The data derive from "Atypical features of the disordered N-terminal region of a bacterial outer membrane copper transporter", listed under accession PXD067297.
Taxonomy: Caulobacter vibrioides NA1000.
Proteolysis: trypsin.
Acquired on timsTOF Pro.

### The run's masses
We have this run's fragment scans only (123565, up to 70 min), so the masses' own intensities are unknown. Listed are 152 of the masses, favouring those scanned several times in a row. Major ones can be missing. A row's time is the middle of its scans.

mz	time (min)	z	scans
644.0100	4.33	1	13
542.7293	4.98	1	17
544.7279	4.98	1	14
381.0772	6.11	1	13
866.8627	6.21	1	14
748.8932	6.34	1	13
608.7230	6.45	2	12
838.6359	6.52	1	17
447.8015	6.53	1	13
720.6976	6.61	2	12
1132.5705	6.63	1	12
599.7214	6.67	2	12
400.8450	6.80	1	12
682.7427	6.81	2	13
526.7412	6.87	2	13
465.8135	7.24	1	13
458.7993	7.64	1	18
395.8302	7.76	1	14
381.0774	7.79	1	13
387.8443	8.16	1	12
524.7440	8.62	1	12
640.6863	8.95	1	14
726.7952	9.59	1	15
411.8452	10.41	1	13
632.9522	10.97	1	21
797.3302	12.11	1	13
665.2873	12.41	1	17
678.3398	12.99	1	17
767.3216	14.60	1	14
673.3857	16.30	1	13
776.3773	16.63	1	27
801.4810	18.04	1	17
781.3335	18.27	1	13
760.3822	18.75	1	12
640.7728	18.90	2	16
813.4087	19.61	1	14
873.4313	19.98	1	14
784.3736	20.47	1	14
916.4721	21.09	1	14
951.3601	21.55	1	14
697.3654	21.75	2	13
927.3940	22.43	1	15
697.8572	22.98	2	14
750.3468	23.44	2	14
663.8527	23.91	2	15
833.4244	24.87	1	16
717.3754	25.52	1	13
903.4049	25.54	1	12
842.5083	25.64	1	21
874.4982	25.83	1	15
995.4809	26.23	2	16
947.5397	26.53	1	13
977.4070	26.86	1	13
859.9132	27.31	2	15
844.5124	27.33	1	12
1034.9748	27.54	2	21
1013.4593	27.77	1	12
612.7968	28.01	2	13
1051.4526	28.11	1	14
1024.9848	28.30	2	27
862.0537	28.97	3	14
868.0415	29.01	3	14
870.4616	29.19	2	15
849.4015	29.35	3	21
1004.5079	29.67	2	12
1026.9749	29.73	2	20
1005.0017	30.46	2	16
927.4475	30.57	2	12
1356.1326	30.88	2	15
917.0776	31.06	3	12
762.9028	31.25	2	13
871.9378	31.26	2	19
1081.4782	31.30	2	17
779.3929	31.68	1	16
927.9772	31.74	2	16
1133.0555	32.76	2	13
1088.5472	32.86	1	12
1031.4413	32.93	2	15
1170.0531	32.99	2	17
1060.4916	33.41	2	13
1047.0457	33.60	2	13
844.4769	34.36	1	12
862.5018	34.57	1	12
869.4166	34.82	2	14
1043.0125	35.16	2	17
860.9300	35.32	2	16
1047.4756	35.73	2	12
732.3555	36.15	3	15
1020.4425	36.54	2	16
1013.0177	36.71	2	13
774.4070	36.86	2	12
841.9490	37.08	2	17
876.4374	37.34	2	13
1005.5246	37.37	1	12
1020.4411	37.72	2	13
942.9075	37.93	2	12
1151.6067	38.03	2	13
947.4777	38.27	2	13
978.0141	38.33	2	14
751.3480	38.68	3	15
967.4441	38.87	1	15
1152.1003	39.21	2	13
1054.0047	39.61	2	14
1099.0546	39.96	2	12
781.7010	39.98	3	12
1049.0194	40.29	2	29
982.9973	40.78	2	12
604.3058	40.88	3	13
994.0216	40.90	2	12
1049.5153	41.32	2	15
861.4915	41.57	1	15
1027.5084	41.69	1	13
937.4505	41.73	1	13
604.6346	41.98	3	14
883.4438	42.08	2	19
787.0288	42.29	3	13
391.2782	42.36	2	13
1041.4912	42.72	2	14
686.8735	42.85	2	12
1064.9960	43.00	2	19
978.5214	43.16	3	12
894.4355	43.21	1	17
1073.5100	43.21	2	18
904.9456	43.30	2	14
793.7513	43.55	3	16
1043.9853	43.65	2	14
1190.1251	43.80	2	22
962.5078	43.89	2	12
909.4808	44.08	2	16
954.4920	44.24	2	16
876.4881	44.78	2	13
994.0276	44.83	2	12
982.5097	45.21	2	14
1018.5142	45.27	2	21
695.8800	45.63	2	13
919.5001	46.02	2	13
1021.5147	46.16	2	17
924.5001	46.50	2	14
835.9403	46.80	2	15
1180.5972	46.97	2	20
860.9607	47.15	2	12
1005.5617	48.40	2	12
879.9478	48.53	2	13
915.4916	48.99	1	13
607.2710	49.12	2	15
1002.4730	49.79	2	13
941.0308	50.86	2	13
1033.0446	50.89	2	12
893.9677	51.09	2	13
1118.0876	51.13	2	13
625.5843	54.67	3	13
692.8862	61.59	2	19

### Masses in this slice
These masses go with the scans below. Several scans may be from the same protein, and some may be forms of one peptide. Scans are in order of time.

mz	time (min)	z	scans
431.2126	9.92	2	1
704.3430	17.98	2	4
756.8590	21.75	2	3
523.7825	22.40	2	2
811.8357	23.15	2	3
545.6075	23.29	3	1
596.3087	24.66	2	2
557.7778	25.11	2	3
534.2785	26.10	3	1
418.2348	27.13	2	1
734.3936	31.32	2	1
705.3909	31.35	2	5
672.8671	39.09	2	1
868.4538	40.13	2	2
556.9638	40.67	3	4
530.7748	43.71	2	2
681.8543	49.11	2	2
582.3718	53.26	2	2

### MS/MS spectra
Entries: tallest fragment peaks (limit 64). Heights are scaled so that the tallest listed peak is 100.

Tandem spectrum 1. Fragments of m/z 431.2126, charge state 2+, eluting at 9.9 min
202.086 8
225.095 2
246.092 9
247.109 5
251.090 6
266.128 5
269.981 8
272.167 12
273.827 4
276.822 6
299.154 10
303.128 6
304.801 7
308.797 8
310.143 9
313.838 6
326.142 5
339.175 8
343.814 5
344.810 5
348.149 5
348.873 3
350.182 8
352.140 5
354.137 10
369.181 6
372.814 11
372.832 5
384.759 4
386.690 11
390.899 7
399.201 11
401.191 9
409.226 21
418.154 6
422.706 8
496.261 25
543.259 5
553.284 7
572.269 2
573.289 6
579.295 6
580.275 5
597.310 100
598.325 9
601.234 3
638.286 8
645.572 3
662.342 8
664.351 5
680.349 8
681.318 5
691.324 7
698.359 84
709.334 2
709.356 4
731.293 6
Ions assigned:
y2 +PR: 272.167
y3 +H: 409.226
y4 +S: 496.261
y5 +T: 597.310
y5^2: 299.154
y6 +T: 698.359
y5-H2O: 579.295
y5-NH3: 580.275
y6-H2O: 680.349
y6-NH3: 681.318
b2-H2O: 247.109
b3-H2O: 348.149
precursor-NH3^2: 422.706
int SH: 225.095
int TSH: 326.142
Peptide call: YTTSHPR
Chance of being right: 99%
Protein: tRNA-2-methylthio-N(6)-dimethylallyladenosine synthase (miaB, A0A0H3C5U7)

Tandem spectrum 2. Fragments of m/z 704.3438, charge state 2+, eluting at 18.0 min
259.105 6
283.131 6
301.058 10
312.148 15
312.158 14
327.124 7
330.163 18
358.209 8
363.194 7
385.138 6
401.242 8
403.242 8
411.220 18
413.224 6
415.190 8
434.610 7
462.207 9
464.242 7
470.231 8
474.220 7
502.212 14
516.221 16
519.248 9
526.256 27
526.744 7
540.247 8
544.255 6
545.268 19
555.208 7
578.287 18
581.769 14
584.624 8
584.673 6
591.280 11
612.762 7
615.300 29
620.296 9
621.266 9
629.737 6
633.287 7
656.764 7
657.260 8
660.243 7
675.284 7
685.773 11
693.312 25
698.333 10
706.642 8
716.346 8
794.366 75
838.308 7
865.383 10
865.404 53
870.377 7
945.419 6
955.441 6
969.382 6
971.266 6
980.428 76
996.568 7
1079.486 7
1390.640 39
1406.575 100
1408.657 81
Ions assigned: nothing assigned
Peptide call: unknown
Seems to contain ions of: LDTVDATDGGTTSR, charge 2, m/z 704.83; its peaks: b3 330.163, y6 578.287, b6 615.300, y7 693.312, b7 716.346, y8 794.366, y9 865.404, b10 945.419, y10 980.428

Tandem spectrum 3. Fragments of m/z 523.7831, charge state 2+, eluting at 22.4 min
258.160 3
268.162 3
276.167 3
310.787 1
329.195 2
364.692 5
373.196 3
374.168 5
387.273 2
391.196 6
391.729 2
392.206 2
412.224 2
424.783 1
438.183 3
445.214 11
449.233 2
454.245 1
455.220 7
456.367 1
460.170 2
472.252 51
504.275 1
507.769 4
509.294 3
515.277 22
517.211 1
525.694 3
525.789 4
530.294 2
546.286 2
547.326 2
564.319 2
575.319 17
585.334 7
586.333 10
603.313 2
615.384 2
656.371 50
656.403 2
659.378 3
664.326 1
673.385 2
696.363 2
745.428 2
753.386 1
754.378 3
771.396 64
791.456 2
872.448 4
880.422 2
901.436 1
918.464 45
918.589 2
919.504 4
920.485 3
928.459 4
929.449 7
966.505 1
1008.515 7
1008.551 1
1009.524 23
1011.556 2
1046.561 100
Ions assigned:
y4: 472.252
y5 +L: 585.334
y6 +A: 656.371
y7 +D: 771.396
y8 +F: 918.464
b2 +KF: 276.167
b3 +D: 391.196
b5 +AL: 575.319
b8 +PAE: 872.448
y4-H2O: 454.245
y4-NH3: 455.220
y7-H2O: 753.386
y7-NH3: 754.378
y8-NH3: 901.436
b2-H2O: 258.160
b3-NH3: 374.168
a5: 547.326
precursor: 1046.561
Peptide call: KFDALPAER
Chance of being right: 99%
Protein: tRNA-2-methylthio-N(6)-dimethylallyladenosine synthase (miaB, A0A0H3C5U7)

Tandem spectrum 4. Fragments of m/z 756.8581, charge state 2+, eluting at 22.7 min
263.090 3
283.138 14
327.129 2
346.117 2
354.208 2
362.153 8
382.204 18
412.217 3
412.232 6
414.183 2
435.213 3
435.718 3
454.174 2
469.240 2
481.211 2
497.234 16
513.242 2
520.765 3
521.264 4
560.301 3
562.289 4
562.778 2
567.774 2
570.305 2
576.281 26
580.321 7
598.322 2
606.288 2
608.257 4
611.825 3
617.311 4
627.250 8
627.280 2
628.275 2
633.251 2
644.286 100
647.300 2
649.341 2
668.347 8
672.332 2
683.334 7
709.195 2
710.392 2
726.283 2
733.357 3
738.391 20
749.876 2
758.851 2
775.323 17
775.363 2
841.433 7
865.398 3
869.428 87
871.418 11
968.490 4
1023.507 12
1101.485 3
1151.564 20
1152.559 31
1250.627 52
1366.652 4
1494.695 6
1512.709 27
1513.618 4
Ions assigned:
y2 +DE: 263.090
y3 +V: 362.153
y6 +PGQ: 644.286
y7 +M: 775.323
y11: 1101.485
b4: 412.232
b6 +PA: 580.321
b8 +SA: 738.391
b9 +M: 869.428
b9^2: 435.213
b11 +PG: 1023.507
b12 +Q: 1151.564
b12^2: 576.281
b13 +V: 1250.627
b14^2 +D: 683.334
y6-NH3: 627.250
b7-H2O: 649.341
b12-NH3^2: 567.774
b13-NH3^2: 617.311
a8: 710.392
a9: 841.433
precursor: 1512.709
int PGQ: 283.138
int PGQVD: 497.234
Peptide call: RPGTPASAMPGQVDE
Chance of being right: 99%
Protein: tRNA-2-methylthio-N(6)-dimethylallyladenosine synthase (miaB, A0A0H3C5U7)

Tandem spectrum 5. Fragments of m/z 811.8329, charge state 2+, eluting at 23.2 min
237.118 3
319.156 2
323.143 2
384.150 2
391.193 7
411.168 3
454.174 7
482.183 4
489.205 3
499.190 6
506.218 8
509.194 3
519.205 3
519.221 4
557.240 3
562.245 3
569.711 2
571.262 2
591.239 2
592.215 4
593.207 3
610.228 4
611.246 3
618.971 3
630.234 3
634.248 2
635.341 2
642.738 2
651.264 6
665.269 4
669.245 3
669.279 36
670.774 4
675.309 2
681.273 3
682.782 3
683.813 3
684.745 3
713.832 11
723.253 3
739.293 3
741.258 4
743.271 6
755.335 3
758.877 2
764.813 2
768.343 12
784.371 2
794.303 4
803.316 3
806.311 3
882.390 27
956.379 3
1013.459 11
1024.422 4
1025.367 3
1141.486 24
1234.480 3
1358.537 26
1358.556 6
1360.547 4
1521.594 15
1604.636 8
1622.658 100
Ions assigned:
y3 +SER: 391.193
y4 +D: 506.218
y5 +Y: 669.279
y6 +V: 768.343
y7 +N: 882.390
y9 +QM: 1141.486
y10^2 +C(cam): 651.264
y11 +G: 1358.556
y12 +Y: 1521.594
b5: 610.228
b6 +M: 741.258
y9-H2O^2: 562.245
y11-H2O^2: 670.774
b5-H2O: 592.215
b5-NH3: 593.207
b6-H2O: 723.253
precursor-NH3^2: 803.316
precursor: 1622.658
Peptide call: TYGC(cam)QMNVYDSER
Chance of being right: 99%
Protein: tRNA-2-methylthio-N(6)-dimethylallyladenosine synthase (miaB, A0A0H3C5U7)

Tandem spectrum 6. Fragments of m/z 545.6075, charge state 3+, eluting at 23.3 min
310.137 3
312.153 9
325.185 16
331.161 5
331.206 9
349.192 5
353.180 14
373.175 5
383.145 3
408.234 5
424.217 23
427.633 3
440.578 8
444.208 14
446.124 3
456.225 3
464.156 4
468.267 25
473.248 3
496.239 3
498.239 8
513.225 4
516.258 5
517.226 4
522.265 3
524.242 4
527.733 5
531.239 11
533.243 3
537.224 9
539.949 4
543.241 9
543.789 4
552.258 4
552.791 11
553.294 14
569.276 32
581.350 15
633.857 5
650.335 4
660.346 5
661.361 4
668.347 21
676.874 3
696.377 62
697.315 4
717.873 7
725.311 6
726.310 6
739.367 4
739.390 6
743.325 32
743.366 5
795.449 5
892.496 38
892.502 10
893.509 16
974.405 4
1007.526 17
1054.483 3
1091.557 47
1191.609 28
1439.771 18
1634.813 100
Ions assigned:
y3 +VGR: 331.206
y4 +H: 468.267
y5 +I: 581.350
y6 +D: 696.377
y7 +V: 795.449
y8 +P: 892.502
y9 +D: 1007.526
y10^2 +P: 552.791
y11 +S: 1191.609
y12^2 +K: 660.346
y13^2 +D: 717.873
b4: 444.208
b5 +S: 531.239
b7 +PD: 743.325
b10 +PVD: 1054.483
b10^2: 527.733
y10-H2O^2: 543.789
b5-H2O: 513.225
b7-H2O: 725.311
precursor: 1634.813
int PDP: 310.137
int DPV: 312.153
int DKS: 331.161
int PVDIHV: 661.361
y10^2 M+1: 553.294
Peptide call: AEDKSPDPVDIHVGR
Chance of being right: 99%
Protein: HipB-family transcriptional regulator (CCNA_02755, A0A0H3CBD7)

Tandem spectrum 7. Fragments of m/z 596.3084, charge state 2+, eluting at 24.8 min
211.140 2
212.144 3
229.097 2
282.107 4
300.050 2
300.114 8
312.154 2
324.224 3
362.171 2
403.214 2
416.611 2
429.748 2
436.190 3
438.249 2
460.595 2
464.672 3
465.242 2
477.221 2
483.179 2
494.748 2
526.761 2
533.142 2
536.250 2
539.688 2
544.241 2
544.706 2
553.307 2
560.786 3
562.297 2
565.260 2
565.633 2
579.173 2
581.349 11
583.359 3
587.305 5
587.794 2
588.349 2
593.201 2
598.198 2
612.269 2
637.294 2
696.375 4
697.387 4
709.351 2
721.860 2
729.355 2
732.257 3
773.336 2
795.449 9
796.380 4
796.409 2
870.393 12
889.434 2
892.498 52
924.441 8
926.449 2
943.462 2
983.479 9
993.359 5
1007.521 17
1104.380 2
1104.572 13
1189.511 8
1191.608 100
Against scan 6, this peptide measures about 443.20 Da lighter. Shared peaks include that scan's y5, y6, y7, y8 and y9.
Ions assigned:
y5: 581.349
y6 +D: 696.375
y7 +V: 795.449
y8 +P: 892.498
y9 +D: 1007.521
y10 +P: 1104.572
b3 +SPD: 300.114
b3-H2O: 282.107
precursor-H2O^2: 587.305
precursor-NH3^2: 587.794
precursor: 1191.608
int DPV: 312.154
int VDIH: 465.242
int PVDIH: 562.297
Peptide call: SPDPVDIHVGR
Chance of being right: 99%
Protein: HipB-family transcriptional regulator (CCNA_02755, A0A0H3CBD7)

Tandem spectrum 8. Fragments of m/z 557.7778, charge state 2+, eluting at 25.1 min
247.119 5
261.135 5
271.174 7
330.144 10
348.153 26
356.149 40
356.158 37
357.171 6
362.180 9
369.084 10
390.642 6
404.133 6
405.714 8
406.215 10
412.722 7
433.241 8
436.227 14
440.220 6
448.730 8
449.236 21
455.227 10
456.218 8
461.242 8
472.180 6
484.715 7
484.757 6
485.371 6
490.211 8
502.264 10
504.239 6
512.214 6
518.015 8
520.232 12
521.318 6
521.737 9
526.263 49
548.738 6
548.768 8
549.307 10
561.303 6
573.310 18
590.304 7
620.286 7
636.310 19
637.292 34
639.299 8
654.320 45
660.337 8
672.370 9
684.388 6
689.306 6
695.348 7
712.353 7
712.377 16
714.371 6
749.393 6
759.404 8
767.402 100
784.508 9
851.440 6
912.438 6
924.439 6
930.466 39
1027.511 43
Ions assigned:
y3 +HAE: 356.158
y4 +V: 455.227
y5 +A: 526.263
y6 +Q: 654.320
y7 +L: 767.402
y8 +Y: 930.466
y9 +P: 1027.511
b3 +SPY: 348.153
b4 +L: 461.242
b6 +QA: 660.337
b7 +V: 759.404
b8^2 +H: 448.730
y6-H2O: 636.310
y6-NH3: 637.292
y7-H2O: 749.393
b3-H2O: 330.144
b8-NH3^2: 440.220
precursor-H2O^2: 548.768
int QAVH: 436.227
int PYLQ: 502.264
int PYLQAV: 672.370
Peptide call: SPYLQAVHAE
Chance of being right: 99%
Protein: tRNA-2-methylthio-N(6)-dimethylallyladenosine synthase (miaB, A0A0H3C5U7)

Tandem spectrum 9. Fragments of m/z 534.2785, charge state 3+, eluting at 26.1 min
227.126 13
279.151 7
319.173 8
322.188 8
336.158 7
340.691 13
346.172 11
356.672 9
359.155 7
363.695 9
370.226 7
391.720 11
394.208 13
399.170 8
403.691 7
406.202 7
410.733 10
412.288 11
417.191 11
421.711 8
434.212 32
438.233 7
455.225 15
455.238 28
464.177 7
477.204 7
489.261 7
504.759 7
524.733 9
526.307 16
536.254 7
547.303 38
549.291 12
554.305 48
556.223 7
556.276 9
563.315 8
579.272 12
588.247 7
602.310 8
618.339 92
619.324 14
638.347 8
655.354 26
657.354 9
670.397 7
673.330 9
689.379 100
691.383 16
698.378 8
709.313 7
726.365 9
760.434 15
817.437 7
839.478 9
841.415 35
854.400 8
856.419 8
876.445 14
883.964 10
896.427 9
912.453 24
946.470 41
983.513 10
Ions assigned:
y3 +C(cam)VR: 434.212
y4 +L: 547.303
y5 +A: 618.339
y6 +A: 689.379
y9 +ADA: 946.470
b4: 455.238
b5 +V: 554.305
b6 +T: 655.354
b7^2 +A: 363.695
b8 +D: 841.415
b9 +A: 912.453
y3-NH3: 417.191
b6-H2O^2: 319.173
a5: 526.307
int TADA: 359.155
Peptide call: SRPNVTADAAALC(cam)VR
Chance of being right: 99%
Protein: Gamma-glutamyl phosphate reductase (proA, Q9A2X6)

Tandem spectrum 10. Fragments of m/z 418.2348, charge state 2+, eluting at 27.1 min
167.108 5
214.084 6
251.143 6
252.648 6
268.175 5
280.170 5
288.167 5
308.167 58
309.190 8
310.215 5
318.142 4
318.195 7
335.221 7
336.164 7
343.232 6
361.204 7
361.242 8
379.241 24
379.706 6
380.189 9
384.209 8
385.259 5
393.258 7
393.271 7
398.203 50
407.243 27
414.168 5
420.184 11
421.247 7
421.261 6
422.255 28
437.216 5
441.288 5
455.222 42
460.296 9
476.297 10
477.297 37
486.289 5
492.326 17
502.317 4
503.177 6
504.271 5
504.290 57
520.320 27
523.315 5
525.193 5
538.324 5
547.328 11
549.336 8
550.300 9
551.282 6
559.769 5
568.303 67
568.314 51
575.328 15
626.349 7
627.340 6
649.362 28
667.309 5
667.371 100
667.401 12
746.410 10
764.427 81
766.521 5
Ions assigned:
y3 +HLE: 398.203
y4 +G: 455.222
y5 +L: 568.314
y6 +V: 667.371
y7 +P: 764.427
b6: 575.328
b6^2: 288.167
y3-H2O: 380.189
y4-H2O: 437.216
y5-H2O: 550.300
y6-H2O: 649.362
y7-H2O: 746.410
int PVLGH: 504.290
Peptide call: APVLGHLE
Chance of being right: 99%
Protein: Gamma-glutamyl phosphate reductase (proA, Q9A2X6)

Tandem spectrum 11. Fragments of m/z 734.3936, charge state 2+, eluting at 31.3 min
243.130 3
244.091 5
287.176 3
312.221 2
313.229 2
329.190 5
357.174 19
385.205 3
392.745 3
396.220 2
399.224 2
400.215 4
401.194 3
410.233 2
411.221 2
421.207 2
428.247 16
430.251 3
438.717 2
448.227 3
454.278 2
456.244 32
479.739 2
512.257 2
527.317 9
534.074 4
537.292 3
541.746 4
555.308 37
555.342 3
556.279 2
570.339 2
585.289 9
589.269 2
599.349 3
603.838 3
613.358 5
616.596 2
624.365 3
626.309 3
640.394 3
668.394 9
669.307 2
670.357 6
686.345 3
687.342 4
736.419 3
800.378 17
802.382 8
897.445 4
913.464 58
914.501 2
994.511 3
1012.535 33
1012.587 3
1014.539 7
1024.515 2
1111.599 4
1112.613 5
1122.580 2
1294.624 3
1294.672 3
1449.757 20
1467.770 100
Ions assigned:
y4: 585.289
y5 +T: 686.345
y6 +N: 800.378
y7 +L: 913.464
y8 +V: 1012.535
y9 +V: 1111.599
y11^2 +DL: 670.357
b3 +GAD: 244.091
b4 +L: 357.174
b5 +V: 456.244
b6 +V: 555.308
b7 +L: 668.394
y5-NH3: 669.307
y7-H2O^2: 448.227
y8-H2O: 994.511
y10-H2O^2: 603.838
a5: 428.247
a6: 527.317
precursor: 1467.770
int ADLV: 399.224
Peptide call: GADLVVLNTC(cam)HIR
Chance of being right: 99%
Protein: tRNA-2-methylthio-N(6)-dimethylallyladenosine synthase (miaB, A0A0H3C5U7)

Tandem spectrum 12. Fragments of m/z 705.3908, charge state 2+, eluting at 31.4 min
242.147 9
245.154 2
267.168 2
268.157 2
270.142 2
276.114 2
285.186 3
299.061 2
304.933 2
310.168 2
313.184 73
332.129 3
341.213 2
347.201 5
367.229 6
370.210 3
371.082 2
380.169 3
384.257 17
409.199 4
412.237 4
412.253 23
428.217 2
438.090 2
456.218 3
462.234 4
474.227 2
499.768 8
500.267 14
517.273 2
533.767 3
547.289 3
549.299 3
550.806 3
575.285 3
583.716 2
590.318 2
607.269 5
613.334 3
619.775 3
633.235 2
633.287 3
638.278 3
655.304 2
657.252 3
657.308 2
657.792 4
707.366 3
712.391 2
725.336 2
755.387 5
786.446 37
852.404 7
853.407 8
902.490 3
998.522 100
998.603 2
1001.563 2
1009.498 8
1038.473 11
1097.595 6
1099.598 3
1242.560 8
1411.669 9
Ions assigned:
y6: 590.318
y8 +PV: 786.446
y10 +PD: 998.522
y10^2: 499.768
y11 +V: 1097.595
y11^2: 549.299
b3 +AVA: 242.147
b4 +A: 313.184
b5 +V: 412.253
a5: 384.257
Peptide call: AVAAVPDPVGVATSR
Chance of being right: 75%
Protein: Gamma-glutamyl phosphate reductase (proA, Q9A2X6), if the peptide is right

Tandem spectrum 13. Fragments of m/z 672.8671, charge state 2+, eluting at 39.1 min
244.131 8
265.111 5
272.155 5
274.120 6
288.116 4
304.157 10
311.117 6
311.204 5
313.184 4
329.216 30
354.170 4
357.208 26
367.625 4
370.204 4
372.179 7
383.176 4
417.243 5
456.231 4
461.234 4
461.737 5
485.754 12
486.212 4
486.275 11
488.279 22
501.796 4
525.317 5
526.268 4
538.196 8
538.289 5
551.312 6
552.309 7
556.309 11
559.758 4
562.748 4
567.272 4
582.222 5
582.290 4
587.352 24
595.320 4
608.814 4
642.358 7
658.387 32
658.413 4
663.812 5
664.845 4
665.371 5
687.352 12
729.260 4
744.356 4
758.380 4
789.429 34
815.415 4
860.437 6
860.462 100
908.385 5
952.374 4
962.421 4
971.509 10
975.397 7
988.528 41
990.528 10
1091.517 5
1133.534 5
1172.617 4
Ions assigned:
y2 +RE: 304.157
y3 +I: 417.243
y4 +A: 488.279
y5 +V: 587.352
y6 +A: 658.387
y7 +M: 789.429
y8 +A: 860.462
y9 +Q: 988.528
y10^2 +I: 551.312
b3 +TAA: 244.131
b4 +I: 357.208
b6 +QA: 556.309
b7 +M: 687.352
b8 +A: 758.380
y9-NH3: 971.509
y9-H2O^2: 485.754
b6-H2O: 538.289
a4: 329.216
int AMA: 274.120
int AIQ: 313.184
Peptide call: TAAIQAMAVAIRE
Chance of being right: 99%
Protein: Gamma-glutamyl phosphate reductase (proA, Q9A2X6)

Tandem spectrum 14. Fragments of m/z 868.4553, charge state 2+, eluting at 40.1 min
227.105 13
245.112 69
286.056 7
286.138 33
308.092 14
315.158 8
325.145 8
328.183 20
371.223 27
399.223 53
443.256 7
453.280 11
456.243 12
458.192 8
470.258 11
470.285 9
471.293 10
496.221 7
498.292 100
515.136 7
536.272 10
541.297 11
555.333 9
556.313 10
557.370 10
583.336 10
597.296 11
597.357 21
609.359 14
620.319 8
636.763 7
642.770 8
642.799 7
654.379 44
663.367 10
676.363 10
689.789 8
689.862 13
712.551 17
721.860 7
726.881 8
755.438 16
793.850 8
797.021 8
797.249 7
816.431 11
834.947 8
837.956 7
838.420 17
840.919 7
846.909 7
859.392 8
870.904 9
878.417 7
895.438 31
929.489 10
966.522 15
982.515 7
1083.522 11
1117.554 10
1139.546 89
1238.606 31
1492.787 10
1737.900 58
Ions assigned:
y2 +PE: 245.112
y10: 1139.546
y11 +V: 1238.606
b3 +AVD: 286.138
b4 +L: 399.223
b5 +V: 498.292
b6 +V: 597.357
b7 +G: 654.379
b13^2: 689.862
y2-H2O: 227.105
int VDL: 328.183
Peptide call: AVDLVVGPQAYHQLPE
Chance of being right: 90%
Protein: tRNA-2-methylthio-N(6)-dimethylallyladenosine synthase (miaB, A0A0H3C5U7)

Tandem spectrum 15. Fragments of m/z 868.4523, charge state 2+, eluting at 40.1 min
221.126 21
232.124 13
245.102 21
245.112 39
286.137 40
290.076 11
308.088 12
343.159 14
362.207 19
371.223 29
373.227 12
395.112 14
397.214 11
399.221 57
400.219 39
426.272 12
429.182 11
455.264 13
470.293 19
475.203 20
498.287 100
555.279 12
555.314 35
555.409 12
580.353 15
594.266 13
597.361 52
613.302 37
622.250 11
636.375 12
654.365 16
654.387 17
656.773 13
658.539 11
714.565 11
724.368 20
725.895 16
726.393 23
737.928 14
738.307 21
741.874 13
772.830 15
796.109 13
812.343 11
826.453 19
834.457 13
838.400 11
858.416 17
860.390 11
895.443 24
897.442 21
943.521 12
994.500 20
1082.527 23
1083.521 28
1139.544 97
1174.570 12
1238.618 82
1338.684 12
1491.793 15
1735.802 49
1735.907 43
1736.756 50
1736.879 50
Same precursor as scan 14 and at about the same time. The peaks in common include scan 14's b3, b4, b5, b6, b7, y2, y10 and y11.
Ions assigned:
y2 +PE: 245.112
y9: 1082.527
y10 +G: 1139.544
y11 +V: 1238.618
y13^2 +LV: 725.895
b3 +AVD: 286.137
b4 +L: 399.221
b5 +V: 498.287
b6 +V: 597.361
b7 +G: 654.387
b14: 1491.793
b7-H2O: 636.375
a5: 470.293
precursor: 1735.907
y13^2 M+1: 726.393
y9 M+1: 1083.521
Peptide call: AVDLVVGPQAYHQLPE
Chance of being right: 90%
Protein: tRNA-2-methylthio-N(6)-dimethylallyladenosine synthase (miaB, A0A0H3C5U7)

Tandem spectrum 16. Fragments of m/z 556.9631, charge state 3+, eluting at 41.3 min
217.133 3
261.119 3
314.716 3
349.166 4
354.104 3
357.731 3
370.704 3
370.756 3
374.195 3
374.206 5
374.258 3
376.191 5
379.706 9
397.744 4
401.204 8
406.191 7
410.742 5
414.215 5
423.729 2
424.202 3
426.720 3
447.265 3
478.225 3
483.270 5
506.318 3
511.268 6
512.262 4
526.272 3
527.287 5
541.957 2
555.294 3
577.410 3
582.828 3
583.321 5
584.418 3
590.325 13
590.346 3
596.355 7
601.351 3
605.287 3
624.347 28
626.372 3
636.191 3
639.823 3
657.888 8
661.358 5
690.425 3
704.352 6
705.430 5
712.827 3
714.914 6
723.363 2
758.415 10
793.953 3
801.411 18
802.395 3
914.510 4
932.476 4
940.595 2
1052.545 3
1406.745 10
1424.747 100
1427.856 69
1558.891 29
Ions assigned:
y3 +SDK: 349.166
y4 +G: 406.191
y6 +QA: 605.287
y7 +V: 704.352
y8 +P: 801.411
y8^2: 401.204
y9 +L: 914.510
y10^2 +H: 526.272
y11^2 +L: 582.828
y13 +PY: 1424.747
b8^2: 483.270
y13-H2O: 1406.745
a2: 217.133
int PYL: 374.206
int YLH: 414.215
int PYLH: 511.268
int PYLHL: 624.347
Peptide call: LMPYLHLPVQAGSDK
Chance of being right: 99%
Protein: tRNA-2-methylthio-N(6)-dimethylallyladenosine synthase (miaB, A0A0H3C5U7)

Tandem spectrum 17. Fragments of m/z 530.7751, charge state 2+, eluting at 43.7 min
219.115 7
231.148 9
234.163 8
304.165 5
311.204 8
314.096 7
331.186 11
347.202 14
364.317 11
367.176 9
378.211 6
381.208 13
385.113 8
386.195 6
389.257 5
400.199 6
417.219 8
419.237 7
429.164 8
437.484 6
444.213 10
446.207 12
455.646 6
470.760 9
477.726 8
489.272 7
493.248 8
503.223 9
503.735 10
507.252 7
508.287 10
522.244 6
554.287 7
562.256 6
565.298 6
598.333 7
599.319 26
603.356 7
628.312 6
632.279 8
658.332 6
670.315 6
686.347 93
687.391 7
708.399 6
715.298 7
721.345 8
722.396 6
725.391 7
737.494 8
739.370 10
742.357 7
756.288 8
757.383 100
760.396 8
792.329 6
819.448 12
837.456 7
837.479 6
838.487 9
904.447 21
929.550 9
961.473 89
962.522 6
Ions assigned:
y3 +SFK: 381.208
y5 +AF: 599.319
y6 +S: 686.347
y7 +A: 757.383
y8 +F: 904.447
y9 +G: 961.473
b3 +VGF: 304.165
y7-H2O: 739.370
y8-NH3^2: 444.213
Peptide call: VGFASAFSFK
Chance of being right: 99%
Protein: tRNA-2-methylthio-N(6)-dimethylallyladenosine synthase (miaB, A0A0H3C5U7)

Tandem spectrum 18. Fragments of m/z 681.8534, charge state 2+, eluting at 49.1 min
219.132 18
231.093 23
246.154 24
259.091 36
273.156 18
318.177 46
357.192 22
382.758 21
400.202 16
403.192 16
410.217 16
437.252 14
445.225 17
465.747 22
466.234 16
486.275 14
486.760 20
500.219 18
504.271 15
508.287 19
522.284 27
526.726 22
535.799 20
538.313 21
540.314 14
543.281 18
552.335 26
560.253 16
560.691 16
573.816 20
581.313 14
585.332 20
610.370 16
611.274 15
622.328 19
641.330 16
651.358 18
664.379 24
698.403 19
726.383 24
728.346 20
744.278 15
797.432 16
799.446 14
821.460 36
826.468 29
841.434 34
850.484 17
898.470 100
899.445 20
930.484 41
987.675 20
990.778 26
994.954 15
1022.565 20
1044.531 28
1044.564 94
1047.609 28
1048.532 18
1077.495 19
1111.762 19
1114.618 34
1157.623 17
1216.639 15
Ions assigned:
y5: 504.271
y6 +H: 641.330
y7 +S: 728.346
y8 +L: 841.434
y9 +G: 898.470
b3 +FAV: 318.177
b9: 930.484
b9^2: 465.747
b10^2 +L: 522.284
b11 +A: 1114.618
Peptide call: FAVFGLSHALATE
Chance of being right: 99%
Protein: D-xylose 1-dehydrogenase (CCNA_03279, A0A0H3CBY5)

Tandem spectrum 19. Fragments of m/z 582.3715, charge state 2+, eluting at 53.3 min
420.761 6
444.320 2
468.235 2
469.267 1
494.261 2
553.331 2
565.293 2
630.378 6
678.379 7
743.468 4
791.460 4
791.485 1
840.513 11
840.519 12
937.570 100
Ions assigned:
y4: 444.320
y6 +AD: 630.378
y7 +I: 743.468
y8 +P: 840.519
y8^2: 420.761
y9 +P: 937.570
b8: 791.460
int PPIAD: 494.261
int PPIADA: 565.293
Peptide call: LLPPIADALIK
Chance of being right: 99%
Protein: Gamma-glutamyl phosphate reductase (proA, Q9A2X6)

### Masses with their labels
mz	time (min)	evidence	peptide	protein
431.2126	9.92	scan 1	YTTSHPR	miaB
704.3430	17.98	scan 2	no label	-
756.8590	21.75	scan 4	RPGTPASAMPGQVDE	miaB
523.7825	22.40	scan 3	KFDALPAER	miaB
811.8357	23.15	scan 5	TYGC(cam)QMNVYDSER	miaB
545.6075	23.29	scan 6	AEDKSPDPVDIHVGR	HipB-family transcriptional regulator (A0A0H3CBD7)
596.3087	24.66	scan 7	SPDPVDIHVGR	HipB-family transcriptional regulator (A0A0H3CBD7)
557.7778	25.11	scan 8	SPYLQAVHAE	miaB
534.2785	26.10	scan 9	SRPNVTADAAALC(cam)VR	proA
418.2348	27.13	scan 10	APVLGHLE	proA
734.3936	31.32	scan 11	GADLVVLNTC(cam)HIR	miaB
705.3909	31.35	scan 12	AVAAVPDPVGVATSR (uncertain)	proA, if the peptide is right
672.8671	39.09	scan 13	TAAIQAMAVAIRE	proA
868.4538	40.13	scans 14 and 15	AVDLVVGPQAYHQLPE	miaB
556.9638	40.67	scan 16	LMPYLHLPVQAGSDK	miaB
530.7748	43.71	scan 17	VGFASAFSFK	miaB
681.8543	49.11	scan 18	FAVFGLSHALATE	D-xylose 1-dehydrogenase (A0A0H3CBY5)
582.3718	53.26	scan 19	LLPPIADALIK	proA

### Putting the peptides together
- Scans 1, 3, 4, 5, 8, 11, 14, 15, 16 and 17: 9 peptides of tRNA-2-methylthio-N(6)-dimethylallyladenosine synthase (miaB, A0A0H3C5U7). These scans cover residues 13-25, 43-55, 105-120, 142-150, 239-245, 261-275, 331-340, 344-358 and 406-415 of its 448 residues.
- Scans 6 and 7: 2 peptides of HipB-family transcriptional regulator (CCNA_02755, A0A0H3CBD7). These scans cover residues 2-16 of its 132 residues.
- Scans 9, 10, 13 and 19: 4 peptides of Gamma-glutamyl phosphate reductase (proA, Q9A2X6). These scans cover residues 24-36, 120-134, 215-222 and 269-279 of its 413 residues. Scan 12 may belong here too.